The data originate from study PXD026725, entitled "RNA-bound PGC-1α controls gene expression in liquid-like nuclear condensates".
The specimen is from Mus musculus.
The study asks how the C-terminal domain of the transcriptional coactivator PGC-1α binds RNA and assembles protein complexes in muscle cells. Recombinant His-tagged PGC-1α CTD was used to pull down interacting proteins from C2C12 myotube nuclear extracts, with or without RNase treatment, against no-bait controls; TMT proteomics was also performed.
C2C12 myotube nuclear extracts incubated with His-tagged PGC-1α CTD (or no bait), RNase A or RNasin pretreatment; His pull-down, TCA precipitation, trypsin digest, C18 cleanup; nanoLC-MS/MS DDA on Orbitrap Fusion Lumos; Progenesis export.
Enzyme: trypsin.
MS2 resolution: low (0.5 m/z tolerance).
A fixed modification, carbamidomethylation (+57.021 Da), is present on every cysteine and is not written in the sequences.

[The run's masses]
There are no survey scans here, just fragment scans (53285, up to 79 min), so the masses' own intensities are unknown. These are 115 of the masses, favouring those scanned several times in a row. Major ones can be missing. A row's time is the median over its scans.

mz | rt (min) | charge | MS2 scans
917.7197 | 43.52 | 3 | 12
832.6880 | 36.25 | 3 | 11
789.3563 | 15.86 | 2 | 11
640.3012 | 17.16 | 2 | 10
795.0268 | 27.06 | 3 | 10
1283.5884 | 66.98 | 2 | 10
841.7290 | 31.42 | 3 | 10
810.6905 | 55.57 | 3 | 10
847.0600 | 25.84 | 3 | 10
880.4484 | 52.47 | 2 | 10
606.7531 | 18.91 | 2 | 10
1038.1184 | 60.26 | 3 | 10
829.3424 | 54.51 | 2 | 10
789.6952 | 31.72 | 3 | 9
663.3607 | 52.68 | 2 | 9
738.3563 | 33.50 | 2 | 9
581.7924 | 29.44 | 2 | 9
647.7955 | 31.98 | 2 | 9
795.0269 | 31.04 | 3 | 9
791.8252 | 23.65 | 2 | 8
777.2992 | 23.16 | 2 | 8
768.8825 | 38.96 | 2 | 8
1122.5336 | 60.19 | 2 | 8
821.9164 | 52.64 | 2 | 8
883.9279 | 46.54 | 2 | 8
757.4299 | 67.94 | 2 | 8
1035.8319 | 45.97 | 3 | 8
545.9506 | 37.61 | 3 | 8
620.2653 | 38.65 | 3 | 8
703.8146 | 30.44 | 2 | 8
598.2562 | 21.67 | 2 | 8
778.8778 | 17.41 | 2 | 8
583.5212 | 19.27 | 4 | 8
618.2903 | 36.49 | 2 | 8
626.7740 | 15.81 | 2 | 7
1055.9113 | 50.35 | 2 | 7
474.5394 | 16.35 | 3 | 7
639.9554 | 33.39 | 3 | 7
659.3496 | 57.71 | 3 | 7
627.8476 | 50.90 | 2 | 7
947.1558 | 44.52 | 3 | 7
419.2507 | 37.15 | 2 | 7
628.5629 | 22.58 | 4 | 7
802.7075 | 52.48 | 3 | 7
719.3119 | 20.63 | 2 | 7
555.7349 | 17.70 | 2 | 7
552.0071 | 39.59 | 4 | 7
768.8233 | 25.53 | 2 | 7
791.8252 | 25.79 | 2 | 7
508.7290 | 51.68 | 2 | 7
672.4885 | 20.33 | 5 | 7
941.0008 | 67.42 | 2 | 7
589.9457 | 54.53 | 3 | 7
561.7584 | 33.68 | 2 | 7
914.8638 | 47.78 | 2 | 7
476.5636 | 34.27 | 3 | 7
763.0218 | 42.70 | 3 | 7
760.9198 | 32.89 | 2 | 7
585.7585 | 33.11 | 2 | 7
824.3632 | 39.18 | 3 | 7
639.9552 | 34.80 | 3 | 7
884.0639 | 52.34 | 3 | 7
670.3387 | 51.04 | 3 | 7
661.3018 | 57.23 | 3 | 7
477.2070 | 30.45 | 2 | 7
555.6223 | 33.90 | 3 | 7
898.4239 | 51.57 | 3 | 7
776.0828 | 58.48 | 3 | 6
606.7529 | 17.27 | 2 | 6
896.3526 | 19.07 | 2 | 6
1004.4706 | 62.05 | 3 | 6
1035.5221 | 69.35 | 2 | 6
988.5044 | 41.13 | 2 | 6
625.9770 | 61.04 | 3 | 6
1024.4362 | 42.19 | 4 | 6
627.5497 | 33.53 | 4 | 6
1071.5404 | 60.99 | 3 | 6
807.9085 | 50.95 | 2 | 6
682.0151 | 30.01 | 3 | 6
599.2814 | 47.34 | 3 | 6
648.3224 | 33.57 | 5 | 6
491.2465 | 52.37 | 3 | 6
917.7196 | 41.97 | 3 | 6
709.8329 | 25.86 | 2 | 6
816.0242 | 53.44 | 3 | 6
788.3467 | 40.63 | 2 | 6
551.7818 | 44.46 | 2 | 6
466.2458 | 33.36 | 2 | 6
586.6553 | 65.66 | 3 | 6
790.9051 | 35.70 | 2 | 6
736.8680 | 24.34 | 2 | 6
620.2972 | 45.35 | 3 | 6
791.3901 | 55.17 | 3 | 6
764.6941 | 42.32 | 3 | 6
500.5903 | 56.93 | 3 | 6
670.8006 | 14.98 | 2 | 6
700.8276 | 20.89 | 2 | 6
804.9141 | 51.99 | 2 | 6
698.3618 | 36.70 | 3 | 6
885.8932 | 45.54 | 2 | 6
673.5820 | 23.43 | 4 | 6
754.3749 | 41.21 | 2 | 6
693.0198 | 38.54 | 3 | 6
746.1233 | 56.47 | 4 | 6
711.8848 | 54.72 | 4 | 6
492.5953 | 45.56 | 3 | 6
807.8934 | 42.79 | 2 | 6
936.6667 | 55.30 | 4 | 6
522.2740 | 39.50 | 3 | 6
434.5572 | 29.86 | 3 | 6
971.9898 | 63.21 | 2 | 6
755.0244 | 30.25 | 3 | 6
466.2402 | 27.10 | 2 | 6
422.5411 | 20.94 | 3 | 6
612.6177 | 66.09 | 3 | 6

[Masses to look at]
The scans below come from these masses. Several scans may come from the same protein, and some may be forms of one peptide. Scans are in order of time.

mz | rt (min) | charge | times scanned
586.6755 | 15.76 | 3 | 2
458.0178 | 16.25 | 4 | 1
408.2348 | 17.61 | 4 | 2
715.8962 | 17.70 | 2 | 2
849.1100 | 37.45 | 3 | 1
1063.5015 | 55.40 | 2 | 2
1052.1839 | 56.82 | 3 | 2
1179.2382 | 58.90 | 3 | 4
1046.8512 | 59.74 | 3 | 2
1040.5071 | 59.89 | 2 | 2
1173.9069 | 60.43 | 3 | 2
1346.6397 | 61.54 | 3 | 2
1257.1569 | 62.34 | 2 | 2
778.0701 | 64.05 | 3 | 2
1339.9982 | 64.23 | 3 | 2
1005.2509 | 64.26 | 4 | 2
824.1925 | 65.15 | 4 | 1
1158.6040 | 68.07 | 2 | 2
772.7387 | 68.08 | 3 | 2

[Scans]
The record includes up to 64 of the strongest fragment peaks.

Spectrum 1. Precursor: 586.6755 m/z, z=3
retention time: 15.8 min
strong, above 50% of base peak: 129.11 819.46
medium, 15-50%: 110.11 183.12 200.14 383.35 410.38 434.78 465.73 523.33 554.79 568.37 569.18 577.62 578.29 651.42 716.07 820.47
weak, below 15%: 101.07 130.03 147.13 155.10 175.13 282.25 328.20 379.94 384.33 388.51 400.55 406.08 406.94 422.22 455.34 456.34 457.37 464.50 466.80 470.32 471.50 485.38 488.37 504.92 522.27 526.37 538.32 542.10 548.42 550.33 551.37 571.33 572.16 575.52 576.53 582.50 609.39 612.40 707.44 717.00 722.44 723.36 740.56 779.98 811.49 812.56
Call: KAKPLATTQPAKTSTSK
Assignment confidence: 0.99
Competing matches: -
Protein: Microtubule-associated protein 4 (Map4, P27546)
Marked peaks:
* 129.11 = y1-H2O
* 147.13 = y1
* 183.12 = b2-NH3
* 200.14 = b2
* 328.20 = b3
* 410.38 = y8^2
* 422.22 = y4
* 470.32 = b9^2
* 523.33 = y5
* 575.52 = y11^2
* 609.39 = b6
* 651.42 = y6
* 716.07 = y14^2
* 722.44 = y7
* 779.98 = y15^2
* 811.49 = b8
* 819.46 = y8
* 820.47 = y8 iso1

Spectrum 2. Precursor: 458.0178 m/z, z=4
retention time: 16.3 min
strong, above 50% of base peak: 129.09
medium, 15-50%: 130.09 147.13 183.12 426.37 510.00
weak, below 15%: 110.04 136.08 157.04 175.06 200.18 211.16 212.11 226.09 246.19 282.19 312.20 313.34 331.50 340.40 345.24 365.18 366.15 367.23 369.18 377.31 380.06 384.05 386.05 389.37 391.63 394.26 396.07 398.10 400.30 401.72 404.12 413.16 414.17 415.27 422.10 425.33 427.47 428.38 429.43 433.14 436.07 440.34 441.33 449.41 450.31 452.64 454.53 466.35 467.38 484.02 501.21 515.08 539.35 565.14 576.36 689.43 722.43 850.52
Call: AKPLATTQPAKTSTSKAK
Assignment confidence: 0.99
Competing matches: -
Protein: Microtubule-associated protein 4 (Map4, P27546)
Marked peaks:
* 129.09 = y1-H2O
* 147.13 = y1
* 183.12 = b2-NH3
* 200.18 = b2
* 340.40 = y10^3
* 433.14 = y4
* 510.00 = y10^2
* 722.43 = y7
* 850.52 = y8

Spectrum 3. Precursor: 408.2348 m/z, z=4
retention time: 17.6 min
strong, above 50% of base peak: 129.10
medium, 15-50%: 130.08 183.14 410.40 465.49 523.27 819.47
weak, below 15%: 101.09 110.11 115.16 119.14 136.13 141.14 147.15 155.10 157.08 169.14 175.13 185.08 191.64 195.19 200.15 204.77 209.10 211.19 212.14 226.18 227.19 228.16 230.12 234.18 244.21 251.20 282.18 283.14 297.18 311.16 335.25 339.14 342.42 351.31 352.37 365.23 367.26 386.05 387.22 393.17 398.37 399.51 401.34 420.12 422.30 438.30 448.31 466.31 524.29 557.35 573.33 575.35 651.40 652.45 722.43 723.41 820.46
Compared with scan 1, this peptide measures about 128.09 Da lighter. Shared peaks include scan 1's y1, y4, y5, y6, y7, y8 and y11^2. Moved by the same mass: scan 1's b3 to 200.15 (b2 here).
Call: AKPLATTQPAKTSTSK
Assignment confidence: 0.99
Competing matches: -
Protein: Microtubule-associated protein 4 (Map4, P27546)
Marked peaks:
* 129.10 = y1-H2O
* 147.15 = y1
* 183.14 = b2-NH3
* 200.15 = b2
* 234.18 = y2
* 297.18 = b3
* 335.25 = y3
* 410.40 = y8^2 or b4
* 422.30 = y4
* 465.49 = y9-H2O^2
* 523.27 = y5
* 524.29 = y5 iso1
* 575.35 = y11^2
* 651.40 = y6
* 652.45 = y6 iso1
* 722.43 = y7
* 723.41 = y7 iso1
* 819.47 = y8
* 820.46 = y8 iso1

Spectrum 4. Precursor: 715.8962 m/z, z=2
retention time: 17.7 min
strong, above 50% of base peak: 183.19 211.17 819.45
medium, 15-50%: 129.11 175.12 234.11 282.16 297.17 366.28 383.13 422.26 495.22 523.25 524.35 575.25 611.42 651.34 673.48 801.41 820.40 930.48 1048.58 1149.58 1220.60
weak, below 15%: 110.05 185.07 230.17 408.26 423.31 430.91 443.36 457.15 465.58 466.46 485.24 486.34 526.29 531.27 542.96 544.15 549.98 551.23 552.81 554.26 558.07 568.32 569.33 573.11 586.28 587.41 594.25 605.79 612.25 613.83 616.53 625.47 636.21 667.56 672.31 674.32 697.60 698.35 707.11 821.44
Compared with scan 3, this peptide measures about 199.13 Da lighter. The peaks in common include scan 3's y2, y4, y5, y6, y8 and y11^2.
Call: PLATTQPAKTSTSK
Assignment confidence: 0.99
Competing matches: -
Protein: Microtubule-associated protein 4 (Map4, P27546)
Marked peaks:
* 129.11 = y1-H2O
* 183.19 = a2
* 211.17 = b2
* 234.11 = y2
* 282.16 = b3
* 383.13 = b4
* 422.26 = y4
* 523.25 = y5
* 575.25 = y11^2
* 594.25 = b6-H2O
* 651.34 = y6
* 667.56 = y13^2
* 707.11 = prec-H2O^2
* 801.41 = y8-H2O
* 819.45 = y8
* 820.40 = y8 iso1
* 930.48 = y9-NH3
* 1048.58 = y10
* 1149.58 = y11
* 1220.60 = y12

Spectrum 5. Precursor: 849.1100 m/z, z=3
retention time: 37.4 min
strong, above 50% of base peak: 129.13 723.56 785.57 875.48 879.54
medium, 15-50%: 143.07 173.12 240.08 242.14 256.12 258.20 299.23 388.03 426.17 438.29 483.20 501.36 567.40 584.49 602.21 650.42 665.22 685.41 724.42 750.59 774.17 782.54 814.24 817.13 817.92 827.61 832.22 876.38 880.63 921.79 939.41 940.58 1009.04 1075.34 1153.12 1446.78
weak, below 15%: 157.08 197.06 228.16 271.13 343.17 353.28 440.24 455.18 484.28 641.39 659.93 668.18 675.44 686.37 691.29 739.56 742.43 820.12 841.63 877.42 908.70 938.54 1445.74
Call: AAVGVTGNDITTPPN[+0.9840]KEPPPSPEKK
Assignment confidence: 0.80
Competing matches: -
Protein: Microtubule-associated protein 4 (Map4, P27546), if the peptide is right
Marked peaks:
* 129.13 = y1-H2O
* 143.07 = b2
* 242.14 = b3
* 258.20 = y2-NH3
* 299.23 = b4
* 501.36 = y4
* 685.41 = y6
* 686.37 = y6 iso1
* 723.56 = y13^2
* 774.17 = y14^2
* 782.54 = y7
* 785.57 = b9
* 879.54 = y8
* 880.63 = y8 iso1
* 938.54 = y17^2
* 1445.74 = y13

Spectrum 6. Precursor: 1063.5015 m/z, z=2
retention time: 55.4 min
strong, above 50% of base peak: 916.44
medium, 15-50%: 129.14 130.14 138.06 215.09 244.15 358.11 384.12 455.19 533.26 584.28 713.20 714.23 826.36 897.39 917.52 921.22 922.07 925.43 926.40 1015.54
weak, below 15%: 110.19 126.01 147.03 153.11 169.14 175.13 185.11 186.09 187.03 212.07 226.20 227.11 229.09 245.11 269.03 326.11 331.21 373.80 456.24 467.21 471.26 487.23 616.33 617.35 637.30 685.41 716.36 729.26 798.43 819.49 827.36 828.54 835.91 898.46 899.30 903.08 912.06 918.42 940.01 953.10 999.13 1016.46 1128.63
Call: DVAPPMEEEIVPGNDTTSPK
Assignment confidence: 0.99
Competing matches: -
Protein: Microtubule-associated protein 4 (Map4, P27546)
Marked peaks:
* 129.14 = y1-H2O
* 147.03 = y1
* 187.03 = a2
* 215.09 = b2
* 226.20 = y2-H2O
* 244.15 = y2
* 269.03 = b3-NH3
* 331.21 = y3
* 533.26 = y5
* 819.49 = y8
* 916.44 = y9
* 917.52 = y9 iso1
* 921.22 = y17^2
* 1015.54 = y10
* 1016.46 = y10 iso1
* 1128.63 = y11

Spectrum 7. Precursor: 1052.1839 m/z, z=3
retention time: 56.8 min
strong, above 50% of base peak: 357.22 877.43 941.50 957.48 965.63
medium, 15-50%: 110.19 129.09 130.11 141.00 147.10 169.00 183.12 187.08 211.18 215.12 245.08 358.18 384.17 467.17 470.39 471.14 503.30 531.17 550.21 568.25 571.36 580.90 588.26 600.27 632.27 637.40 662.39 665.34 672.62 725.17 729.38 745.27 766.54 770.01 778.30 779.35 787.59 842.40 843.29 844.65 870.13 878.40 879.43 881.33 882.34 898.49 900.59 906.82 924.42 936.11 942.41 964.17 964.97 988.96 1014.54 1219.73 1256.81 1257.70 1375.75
Call: DVAPPM[+15.9949]EEEIVPGNDTTSPKETETTLPIK
Assignment confidence: 0.90
Competing matches: -
Protein: Microtubule-associated protein 4 (Map4, P27546)
Marked peaks:
* 129.09 = y1-H2O
* 147.10 = y1
* 187.08 = a2
* 215.12 = b2
* 357.22 = y3
* 358.18 = y3 iso1
* 470.39 = y4
* 571.36 = y5
* 672.62 = y12^2 or y6
* 957.48 = y26^3
* 964.97 = y18^2
* 1256.81 = y11
* 1257.70 = y11 iso1

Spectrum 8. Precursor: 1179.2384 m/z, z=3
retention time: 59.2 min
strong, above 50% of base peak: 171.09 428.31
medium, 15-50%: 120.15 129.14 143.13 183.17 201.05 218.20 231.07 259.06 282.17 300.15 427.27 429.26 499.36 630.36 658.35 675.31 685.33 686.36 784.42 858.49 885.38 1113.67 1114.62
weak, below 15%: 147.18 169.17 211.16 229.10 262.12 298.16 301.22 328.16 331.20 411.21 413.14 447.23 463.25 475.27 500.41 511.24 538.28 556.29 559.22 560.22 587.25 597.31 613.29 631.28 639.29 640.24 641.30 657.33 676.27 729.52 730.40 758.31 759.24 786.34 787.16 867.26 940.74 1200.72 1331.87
Call: VAEFNNVTPLSEEEVTSVKDM[+15.9949]SPSAETEAPLAK
Assignment confidence: 0.90
Competing matches: -
Protein: Microtubule-associated protein 4 (Map4, P27546)
Marked peaks:
* 120.15 = Imm-F
* 129.14 = y1-H2O
* 143.13 = a2
* 147.18 = y1
* 171.09 = b2
* 218.20 = y2
* 282.17 = b3-H2O
* 300.15 = b3
* 331.20 = y3
* 428.31 = y4
* 429.26 = y4 iso1
* 447.23 = b4
* 499.36 = y5
* 500.41 = y5 iso1
* 657.33 = b6-H2O
* 658.35 = b6-NH3
* 675.31 = b6
* 729.52 = y7
* 858.49 = y8
* 1113.67 = y11
* 1114.62 = y11 iso1
* 1200.72 = y12

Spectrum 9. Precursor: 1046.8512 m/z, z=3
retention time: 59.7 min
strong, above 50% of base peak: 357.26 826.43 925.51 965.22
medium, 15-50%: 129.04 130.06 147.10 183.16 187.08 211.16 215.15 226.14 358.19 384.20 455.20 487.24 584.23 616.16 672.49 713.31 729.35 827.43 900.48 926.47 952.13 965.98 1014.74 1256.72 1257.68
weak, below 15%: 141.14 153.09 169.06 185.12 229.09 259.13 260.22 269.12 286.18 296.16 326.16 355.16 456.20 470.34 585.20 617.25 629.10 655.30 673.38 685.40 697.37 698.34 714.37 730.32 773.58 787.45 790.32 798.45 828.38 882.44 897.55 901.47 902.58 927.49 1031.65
Compared with scan 7, the neutral mass is about 16.00 Da lighter. The peaks in common include scan 7's b2, y1, y3, y4, y11 and y18^2. Shifted by that mass, divided by the ion's charge: that scan's y26^3 to 952.13.
Call: DVAPPMEEEIVPGNDTTSPKETETTLPIK
Assignment confidence: 0.90
Competing matches: -
Protein: Microtubule-associated protein 4 (Map4, P27546)
Marked peaks:
* 129.04 = y1-H2O
* 147.10 = y1
* 187.08 = a2
* 215.15 = b2
* 260.22 = y2
* 286.18 = b3
* 355.16 = a4
* 357.26 = y3
* 470.34 = y4
* 629.10 = y11^2
* 672.49 = y6
* 773.58 = y14^2
* 952.13 = y26^3
* 965.22 = y18^2
* 1014.74 = y19^2
* 1031.65 = y9
* 1256.72 = y11
* 1257.68 = y11 iso1

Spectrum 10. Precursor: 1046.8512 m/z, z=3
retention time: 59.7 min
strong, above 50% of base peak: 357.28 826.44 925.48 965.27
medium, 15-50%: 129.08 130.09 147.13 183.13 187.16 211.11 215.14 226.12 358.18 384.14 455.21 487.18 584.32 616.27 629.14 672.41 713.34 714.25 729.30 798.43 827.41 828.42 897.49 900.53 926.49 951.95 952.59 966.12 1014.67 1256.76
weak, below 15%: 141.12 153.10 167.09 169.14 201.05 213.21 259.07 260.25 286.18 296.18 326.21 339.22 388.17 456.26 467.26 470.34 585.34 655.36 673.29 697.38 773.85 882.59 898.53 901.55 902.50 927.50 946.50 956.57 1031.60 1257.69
Same precursor as scan 9 and at about the same time. Shared peaks include that scan's y3, y4, y6, y9, y11, y18^2, y19^2 and y26^3.
Call: DVAPPMEEEIVPGNDTTSPKETETTLPIK
Assignment confidence: 0.90
Competing matches: -
Protein: Microtubule-associated protein 4 (Map4, P27546)
Marked peaks:
* 129.08 = y1-H2O
* 147.13 = y1
* 187.16 = a2
* 215.14 = b2
* 260.25 = y2
* 286.18 = b3
* 339.22 = y3-H2O
* 357.28 = y3
* 470.34 = y4
* 672.41 = y6
* 902.50 = y8
* 951.95 = y26^3
* 965.27 = y18^2
* 1014.67 = y19^2
* 1031.60 = y9
* 1256.76 = y11
* 1257.69 = y11 iso1

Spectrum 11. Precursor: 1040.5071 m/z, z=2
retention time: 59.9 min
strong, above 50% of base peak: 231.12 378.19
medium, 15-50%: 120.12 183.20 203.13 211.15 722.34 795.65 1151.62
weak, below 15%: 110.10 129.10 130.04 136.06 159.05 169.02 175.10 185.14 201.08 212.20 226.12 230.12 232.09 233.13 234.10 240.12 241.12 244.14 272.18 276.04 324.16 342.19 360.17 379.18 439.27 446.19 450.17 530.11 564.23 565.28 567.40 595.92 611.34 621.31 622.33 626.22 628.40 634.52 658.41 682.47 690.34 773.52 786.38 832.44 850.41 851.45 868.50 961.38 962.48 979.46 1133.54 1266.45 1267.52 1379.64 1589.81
Call: TEFIPLLDGDEKTGNSESK
Assignment confidence: 0.99
Competing matches: -
Protein: Microtubule-associated protein 4 (Map4, P27546)
Marked peaks:
* 120.12 = Imm-F
* 129.10 = y1-H2O
* 203.13 = a2
* 231.12 = b2
* 360.17 = b3-H2O
* 378.19 = b3
* 379.18 = b3 iso1
* 450.17 = y4
* 564.23 = y5
* 621.31 = y6
* 622.33 = y6 iso1
* 690.34 = y13^2
* 722.34 = y7
* 795.65 = y15^2
* 832.44 = y8-H2O
* 850.41 = y8
* 851.45 = y8 iso1
* 961.38 = y9-H2O
* 979.46 = y9
* 1133.54 = y11-H2O
* 1151.62 = y11
* 1266.45 = y12
* 1267.52 = y12 iso1
* 1379.64 = y13
* 1589.81 = y15

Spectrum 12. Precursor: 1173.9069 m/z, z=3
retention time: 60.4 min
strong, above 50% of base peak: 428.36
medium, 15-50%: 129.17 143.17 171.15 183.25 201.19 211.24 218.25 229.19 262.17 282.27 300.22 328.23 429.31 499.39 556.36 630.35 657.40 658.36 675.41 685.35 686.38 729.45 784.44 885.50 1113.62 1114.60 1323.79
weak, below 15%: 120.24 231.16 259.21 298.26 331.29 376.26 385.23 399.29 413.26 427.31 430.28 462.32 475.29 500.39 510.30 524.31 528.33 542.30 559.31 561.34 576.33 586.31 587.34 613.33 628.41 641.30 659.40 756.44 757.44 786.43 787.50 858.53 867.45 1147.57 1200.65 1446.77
Compared with scan 8, the neutral mass is about 15.99 Da lighter. Shared peaks include scan 8's y2, y3, y4, y5, y7, y8, y11 and y12.
Call: VAEFNNVTPLSEEEVTSVKDMSPSAETEAPLAK
Assignment confidence: 0.90
Competing matches: -
Protein: Microtubule-associated protein 4 (Map4, P27546)
Marked peaks:
* 120.24 = Imm-F
* 129.17 = y1-H2O
* 143.17 = a2
* 171.15 = b2
* 201.19 = y2-NH3
* 218.25 = y2
* 282.27 = b3-H2O
* 300.22 = b3
* 331.29 = y3
* 428.36 = y4
* 499.39 = y5
* 500.39 = y5 iso1
* 561.34 = b5
* 628.41 = y6
* 657.40 = b6-H2O
* 658.36 = b6-NH3
* 659.40 = b6-NH3 iso1
* 675.41 = b6
* 729.45 = y7
* 756.44 = b7-H2O
* 757.44 = b7-NH3
* 858.53 = y8
* 1113.62 = y11
* 1114.60 = y11 iso1
* 1200.65 = y12
* 1446.77 = y14

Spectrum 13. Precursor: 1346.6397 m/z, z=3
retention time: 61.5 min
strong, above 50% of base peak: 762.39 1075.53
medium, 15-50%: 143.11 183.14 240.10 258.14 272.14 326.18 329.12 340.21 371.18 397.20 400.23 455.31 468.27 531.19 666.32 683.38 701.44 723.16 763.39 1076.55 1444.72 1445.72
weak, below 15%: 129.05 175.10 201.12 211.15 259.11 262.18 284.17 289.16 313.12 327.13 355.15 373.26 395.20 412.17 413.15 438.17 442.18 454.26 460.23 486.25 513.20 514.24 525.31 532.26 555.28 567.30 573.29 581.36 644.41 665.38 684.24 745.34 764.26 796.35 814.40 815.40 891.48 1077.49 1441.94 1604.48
Call: AAEQMSTLPIDAPSPLENLEQKETPGSQPSEPCSGVSR
Assignment confidence: 0.90
Competing matches: -
Protein: Microtubule-associated protein 4 (Map4, P27546)
Marked peaks:
* 143.11 = b2
* 175.10 = y1
* 262.18 = y2
* 272.14 = b3
* 400.23 = b4
* 513.20 = b5-H2O
* 514.24 = b5-NH3
* 531.19 = b5
* 532.26 = b5 iso1
* 665.38 = y6
* 745.34 = y7-NH3
* 762.39 = y7
* 763.39 = y7 iso1
* 814.40 = b8-H2O
* 891.48 = y8
* 1075.53 = y10
* 1076.55 = y10 iso1
* 1444.72 = y14
* 1445.72 = y14 iso1

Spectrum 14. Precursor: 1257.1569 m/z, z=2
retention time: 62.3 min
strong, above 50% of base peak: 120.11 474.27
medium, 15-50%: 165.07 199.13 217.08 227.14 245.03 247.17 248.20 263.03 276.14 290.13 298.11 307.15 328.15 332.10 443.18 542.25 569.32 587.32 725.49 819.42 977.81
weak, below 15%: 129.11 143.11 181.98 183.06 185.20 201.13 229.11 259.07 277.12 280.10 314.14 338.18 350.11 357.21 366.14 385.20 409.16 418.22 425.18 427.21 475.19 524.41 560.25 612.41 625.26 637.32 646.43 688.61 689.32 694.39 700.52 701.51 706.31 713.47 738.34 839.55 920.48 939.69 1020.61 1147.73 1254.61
Call: DM[+15.9949]SPLPESEVTLGKDVVILPETK
Assignment confidence: 0.90
Competing matches: -
Protein: Microtubule-associated protein 4 (Map4, P27546)
Marked peaks:
* 129.11 = y1-H2O
* 245.03 = b2-H2O
* 248.20 = y2
* 263.03 = b2
* 332.10 = b3-H2O
* 350.11 = b3
* 474.27 = y4
* 475.19 = y4 iso1
* 542.25 = b5-H2O
* 560.25 = b5
* 569.32 = y5-H2O
* 587.32 = y5
* 700.52 = y6
* 701.51 = y6 iso1
* 977.81 = y18^2

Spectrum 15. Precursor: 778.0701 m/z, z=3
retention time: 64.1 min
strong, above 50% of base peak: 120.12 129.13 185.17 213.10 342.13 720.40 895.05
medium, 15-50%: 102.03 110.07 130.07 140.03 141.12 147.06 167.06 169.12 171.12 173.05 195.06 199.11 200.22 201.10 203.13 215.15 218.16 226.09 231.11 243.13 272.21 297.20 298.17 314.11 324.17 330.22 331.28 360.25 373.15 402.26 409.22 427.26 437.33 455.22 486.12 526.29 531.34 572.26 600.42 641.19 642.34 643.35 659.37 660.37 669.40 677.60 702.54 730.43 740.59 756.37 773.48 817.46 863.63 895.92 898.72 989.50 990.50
Call: ETELAPAKGM[+15.9949]VSLSEIEEALAK
Assignment confidence: 0.99
Competing matches: -
Protein: Microtubule-associated protein 4 (Map4, P27546)
Marked peaks:
* 102.03 = a1
* 129.13 = y1-H2O
* 147.06 = y1
* 201.10 = y2-NH3
* 203.13 = a2
* 213.10 = b2-H2O
* 218.16 = y2
* 231.11 = b2
* 331.28 = y3
* 342.13 = b3-H2O
* 360.25 = b3
* 402.26 = y4
* 455.22 = b4-H2O
* 526.29 = b5-H2O
* 531.34 = y5
* 572.26 = b11^2
* 641.19 = b6
* 660.37 = y6
* 773.48 = y7
* 895.05 = y17^2
* 989.50 = y9
* 990.50 = y9 iso1

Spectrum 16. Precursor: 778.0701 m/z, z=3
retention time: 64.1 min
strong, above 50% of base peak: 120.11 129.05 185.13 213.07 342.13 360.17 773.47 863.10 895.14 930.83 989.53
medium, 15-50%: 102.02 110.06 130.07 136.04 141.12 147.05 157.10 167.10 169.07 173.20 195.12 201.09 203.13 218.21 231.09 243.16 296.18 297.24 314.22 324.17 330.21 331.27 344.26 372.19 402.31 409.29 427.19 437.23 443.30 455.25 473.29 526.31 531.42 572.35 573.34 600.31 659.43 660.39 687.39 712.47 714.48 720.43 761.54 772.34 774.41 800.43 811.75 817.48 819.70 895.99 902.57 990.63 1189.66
Same precursor as scan 15 and at about the same time. Shared peaks include that scan's y2, y3, y4, y5, y6, y7, y9 and y17^2.
Call: ETELAPAKGM[+15.9949]VSLSEIEEALAK
Assignment confidence: 0.99
Competing matches: -
Protein: Microtubule-associated protein 4 (Map4, P27546)
Marked peaks:
* 102.02 = a1
* 147.05 = y1
* 201.09 = y2-NH3
* 203.13 = a2
* 218.21 = y2
* 231.09 = b2
* 331.27 = y3
* 342.13 = b3-H2O
* 360.17 = b3
* 402.31 = y4
* 455.25 = b4-H2O
* 473.29 = b4
* 526.31 = b5-H2O
* 531.42 = y5
* 572.35 = b11^2
* 660.39 = y6
* 712.47 = b7
* 772.34 = prec-H2O^3
* 773.47 = y7
* 774.41 = y7 iso1
* 895.14 = y17^2
* 902.57 = y8
* 930.83 = y18^2
* 989.53 = y9
* 990.63 = y9 iso1
* 1189.66 = y11

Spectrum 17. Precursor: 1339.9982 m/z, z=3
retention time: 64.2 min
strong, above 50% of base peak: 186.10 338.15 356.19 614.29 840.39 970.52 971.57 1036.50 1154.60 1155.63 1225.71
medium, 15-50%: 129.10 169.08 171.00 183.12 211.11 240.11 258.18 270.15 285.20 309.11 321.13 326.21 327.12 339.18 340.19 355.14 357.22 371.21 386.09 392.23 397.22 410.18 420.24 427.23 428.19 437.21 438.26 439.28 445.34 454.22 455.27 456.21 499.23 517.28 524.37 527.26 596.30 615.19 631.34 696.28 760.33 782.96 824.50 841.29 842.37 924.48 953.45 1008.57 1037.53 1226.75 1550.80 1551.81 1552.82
Call: GQSTVPPCTASPEPVKAAEQMSTLPIDAPSPLENLEQK
Assignment confidence: 0.90
Competing matches: -
Protein: Microtubule-associated protein 4 (Map4, P27546)
Marked peaks:
* 129.10 = y1-H2O
* 169.08 = b2-NH3
* 186.10 = b2
* 258.18 = y2-NH3
* 356.19 = b4-H2O
* 437.21 = y7^2
* 455.27 = b5-H2O
* 499.23 = y4-H2O
* 517.28 = y4
* 631.34 = y5
* 760.33 = y6
* 953.45 = y8-NH3
* 970.52 = y8
* 971.57 = y8 iso1
* 1154.60 = y10
* 1155.63 = y10 iso1
* 1225.71 = y11
* 1226.75 = y11 iso1
* 1550.80 = y14
* 1551.81 = y14 iso1

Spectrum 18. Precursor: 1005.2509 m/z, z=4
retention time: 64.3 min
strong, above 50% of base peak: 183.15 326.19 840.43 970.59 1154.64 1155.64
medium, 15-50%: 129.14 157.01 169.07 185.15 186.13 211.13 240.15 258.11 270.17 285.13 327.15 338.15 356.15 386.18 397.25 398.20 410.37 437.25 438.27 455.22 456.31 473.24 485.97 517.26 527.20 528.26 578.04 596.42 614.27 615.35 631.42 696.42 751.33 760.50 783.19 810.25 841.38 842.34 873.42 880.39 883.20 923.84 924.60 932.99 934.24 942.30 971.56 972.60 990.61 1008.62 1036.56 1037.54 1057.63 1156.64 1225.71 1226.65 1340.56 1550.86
The same neutral mass as scan 17, in a different charge state and at about the same time. Shared peaks include scan 17's y4, y5, y6, y7^2, y8, y10, y11 and y14.
Call: GQSTVPPCTASPEPVKAAEQMSTLPIDAPSPLENLEQK
Assignment confidence: 0.90
Competing matches: -
Protein: Microtubule-associated protein 4 (Map4, P27546)
Marked peaks:
* 129.14 = y1-H2O
* 169.07 = b2-NH3
* 186.13 = b2
* 258.11 = y2-NH3
* 356.15 = b4-H2O
* 386.18 = y3-H2O
* 437.25 = y7^2
* 455.22 = b5-H2O
* 473.24 = b5
* 485.97 = y8^2
* 517.26 = y4
* 578.04 = y10^2
* 631.42 = y5
* 760.50 = y6
* 873.42 = y7
* 883.20 = y16^2
* 970.59 = y8
* 971.56 = y8 iso1
* 1057.63 = y9
* 1154.64 = y10
* 1155.64 = y10 iso1
* 1225.71 = y11
* 1226.65 = y11 iso1
* 1340.56 = y12
* 1550.86 = y14

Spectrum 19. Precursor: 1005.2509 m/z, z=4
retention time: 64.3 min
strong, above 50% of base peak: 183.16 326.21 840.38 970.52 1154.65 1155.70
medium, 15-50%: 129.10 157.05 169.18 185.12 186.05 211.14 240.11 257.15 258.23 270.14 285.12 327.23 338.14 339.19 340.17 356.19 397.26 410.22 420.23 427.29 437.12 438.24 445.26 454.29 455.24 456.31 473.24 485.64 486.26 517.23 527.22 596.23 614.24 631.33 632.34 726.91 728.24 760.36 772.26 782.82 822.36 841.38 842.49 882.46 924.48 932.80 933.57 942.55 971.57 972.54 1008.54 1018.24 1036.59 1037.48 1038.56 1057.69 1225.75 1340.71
The same precursor as scan 18 and at about the same time. Recurring here: that scan's b5, y4, y5, y6, y8, y9, y10 and y12.
Call: GQSTVPPCTASPEPVKAAEQMSTLPIDAPSPLENLEQK
Assignment confidence: 0.90
Competing matches: -
Protein: Microtubule-associated protein 4 (Map4, P27546)
Marked peaks:
* 129.10 = y1-H2O
* 186.05 = b2
* 257.15 = y2-H2O
* 258.23 = y2-NH3
* 356.19 = b4-H2O
* 445.26 = a5
* 455.24 = b5-H2O
* 473.24 = b5
* 517.23 = y4
* 631.33 = y5
* 632.34 = y5 iso1
* 760.36 = y6
* 970.52 = y8
* 971.57 = y8 iso1
* 1057.69 = y9
* 1154.65 = y10
* 1155.70 = y10 iso1
* 1225.75 = y11 or b24-H2O^2
* 1340.71 = y12

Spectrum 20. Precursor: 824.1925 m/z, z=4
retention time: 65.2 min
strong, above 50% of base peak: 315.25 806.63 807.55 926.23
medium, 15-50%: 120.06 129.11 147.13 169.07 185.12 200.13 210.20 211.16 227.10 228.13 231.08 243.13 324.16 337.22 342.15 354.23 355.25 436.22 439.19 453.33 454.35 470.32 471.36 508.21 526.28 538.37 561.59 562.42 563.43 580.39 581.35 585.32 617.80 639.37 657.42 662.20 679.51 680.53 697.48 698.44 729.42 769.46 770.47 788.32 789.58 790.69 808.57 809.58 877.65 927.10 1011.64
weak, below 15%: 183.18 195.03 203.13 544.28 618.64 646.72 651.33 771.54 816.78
Call: ETETTLPIKMDLAPPEDVLLTKETELAPAK
Assignment confidence: 0.90
Competing matches: -
Protein: Microtubule-associated protein 4 (Map4, P27546)
Marked peaks:
* 129.11 = y1-H2O
* 147.13 = y1
* 200.13 = y2-H2O
* 203.13 = a2
* 231.08 = b2
* 315.25 = y3
* 342.15 = b3-H2O
* 544.28 = b5-H2O or y10^2
* 657.42 = y12^2 or b6-H2O
* 729.42 = y7
* 877.65 = y16^2
* 926.23 = y17^2

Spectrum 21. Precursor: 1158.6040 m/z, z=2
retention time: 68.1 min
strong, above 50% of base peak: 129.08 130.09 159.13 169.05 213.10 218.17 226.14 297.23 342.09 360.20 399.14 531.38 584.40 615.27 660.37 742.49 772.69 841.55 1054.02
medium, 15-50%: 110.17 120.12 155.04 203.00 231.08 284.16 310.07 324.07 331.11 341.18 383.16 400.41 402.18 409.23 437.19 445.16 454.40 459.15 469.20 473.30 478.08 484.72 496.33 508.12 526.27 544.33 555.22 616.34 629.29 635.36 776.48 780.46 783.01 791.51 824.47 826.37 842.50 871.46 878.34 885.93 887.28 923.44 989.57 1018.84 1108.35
Relative to scan 15, this peptide measures about 16.00 Da lighter. The peaks in common include scan 15's b2, b3, y2, y4, y5, y6 and y9.
Call: ETELAPAKGMVSLSEIEEALAK
Assignment confidence: 0.99
Competing matches: -
Protein: Microtubule-associated protein 4 (Map4, P27546)
Marked peaks:
* 213.10 = b2-H2O
* 218.17 = y2
* 231.08 = b2
* 360.20 = b3
* 402.18 = y4
* 473.30 = b4
* 526.27 = b5-H2O
* 531.38 = y5
* 544.33 = b5
* 660.37 = y6
* 989.57 = y9

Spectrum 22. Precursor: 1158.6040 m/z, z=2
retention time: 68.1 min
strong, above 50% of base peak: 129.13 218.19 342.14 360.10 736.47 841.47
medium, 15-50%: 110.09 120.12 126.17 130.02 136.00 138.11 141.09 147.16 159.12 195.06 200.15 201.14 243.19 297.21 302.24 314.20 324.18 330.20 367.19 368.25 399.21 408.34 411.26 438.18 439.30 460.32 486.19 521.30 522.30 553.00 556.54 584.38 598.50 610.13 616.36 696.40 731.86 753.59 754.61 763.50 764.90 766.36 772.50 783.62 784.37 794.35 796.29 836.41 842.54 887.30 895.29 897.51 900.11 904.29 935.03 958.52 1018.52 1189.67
Against scan 15, this peptide measures about 16.00 Da lighter. Shared peaks include scan 15's b3, y1 and y2. Moved by the same mass, divided by the ion's charge: scan 15's y17^2 to 887.30.
Call: ETELAPAKGMVSLSEIEEALAK
Assignment confidence: 0.90
Competing matches: -
Protein: Microtubule-associated protein 4 (Map4, P27546)
Marked peaks:
* 129.13 = y1-H2O
* 147.16 = y1
* 200.15 = y2-H2O
* 218.19 = y2
* 342.14 = b3-H2O
* 360.10 = b3
* 887.30 = y17^2
* 897.51 = b9
* 1189.67 = y11

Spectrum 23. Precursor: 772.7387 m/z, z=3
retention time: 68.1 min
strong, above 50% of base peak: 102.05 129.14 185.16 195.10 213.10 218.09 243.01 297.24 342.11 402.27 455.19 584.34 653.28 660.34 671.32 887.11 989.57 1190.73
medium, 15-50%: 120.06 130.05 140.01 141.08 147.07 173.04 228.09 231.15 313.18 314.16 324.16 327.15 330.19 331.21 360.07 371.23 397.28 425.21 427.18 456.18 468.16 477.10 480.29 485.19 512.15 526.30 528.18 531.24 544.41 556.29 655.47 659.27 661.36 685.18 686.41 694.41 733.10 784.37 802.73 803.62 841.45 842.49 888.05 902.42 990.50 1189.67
The same neutral mass as scan 21, at another charge and at about the same time. Shared peaks include that scan's b2, b3, y2, y4, y5, y6 and y9.
Call: ETELAPAKGMVSLSEIEEALAK
Assignment confidence: 0.99
Competing matches: -
Protein: Microtubule-associated protein 4 (Map4, P27546)
Marked peaks:
* 102.05 = a1
* 147.07 = y1
* 218.09 = y2
* 231.15 = b2
* 313.18 = y3-H2O
* 331.21 = y3
* 360.07 = b3
* 402.27 = y4
* 531.24 = y5
* 660.34 = y6
* 661.36 = y6 iso1
* 887.11 = y17^2
* 902.42 = y8
* 989.57 = y9
* 990.50 = y9 iso1
* 1189.67 = y11

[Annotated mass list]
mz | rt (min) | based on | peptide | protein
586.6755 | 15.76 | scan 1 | KAKPLATTQPAKTSTSK | Map4
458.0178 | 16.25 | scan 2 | AKPLATTQPAKTSTSKAK | Map4
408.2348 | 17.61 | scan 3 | AKPLATTQPAKTSTSK | Map4
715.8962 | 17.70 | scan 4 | PLATTQPAKTSTSK | Map4
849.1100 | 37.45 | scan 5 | AAVGVTGNDITTPPN[+0.9840]KEPPPSPEKK (uncertain) | Map4, if the peptide is right
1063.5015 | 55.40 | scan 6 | DVAPPMEEEIVPGNDTTSPK | Map4
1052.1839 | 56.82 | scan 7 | DVAPPM[+15.9949]EEEIVPGNDTTSPKETETTLPIK | Map4
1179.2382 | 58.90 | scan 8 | VAEFNNVTPLSEEEVTSVKDM[+15.9949]SPSAETEAPLAK | Map4
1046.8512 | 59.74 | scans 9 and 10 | DVAPPMEEEIVPGNDTTSPKETETTLPIK | Map4
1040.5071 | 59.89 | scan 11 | TEFIPLLDGDEKTGNSESK | Map4
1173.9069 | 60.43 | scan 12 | VAEFNNVTPLSEEEVTSVKDMSPSAETEAPLAK | Map4
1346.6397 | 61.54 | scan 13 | AAEQMSTLPIDAPSPLENLEQKETPGSQPSEPCSGVSR | Map4
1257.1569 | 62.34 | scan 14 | DM[+15.9949]SPLPESEVTLGKDVVILPETK | Map4
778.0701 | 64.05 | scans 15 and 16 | ETELAPAKGM[+15.9949]VSLSEIEEALAK | Map4
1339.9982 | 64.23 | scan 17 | GQSTVPPCTASPEPVKAAEQMSTLPIDAPSPLENLEQK | Map4
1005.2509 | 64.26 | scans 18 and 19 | GQSTVPPCTASPEPVKAAEQMSTLPIDAPSPLENLEQK | Map4
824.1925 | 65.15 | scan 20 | ETETTLPIKMDLAPPEDVLLTKETELAPAK | Map4
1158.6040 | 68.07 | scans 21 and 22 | ETELAPAKGMVSLSEIEEALAK | Map4
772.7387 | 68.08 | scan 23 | ETELAPAKGMVSLSEIEEALAK | Map4

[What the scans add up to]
- Scans 1, 2, 3, 4, 6, 7, 8, 9, 10, 11, 12, 13, 14, 15, 16, 17, 18, 19, 20, 21, 22 and 23: 13 peptides of Microtubule-associated protein 4 (Map4, P27546). These scans cover residues 45-63, 328-391, 473-528, 588-641 and 671-689 of its 1125 residues. Scan 5 may belong here too.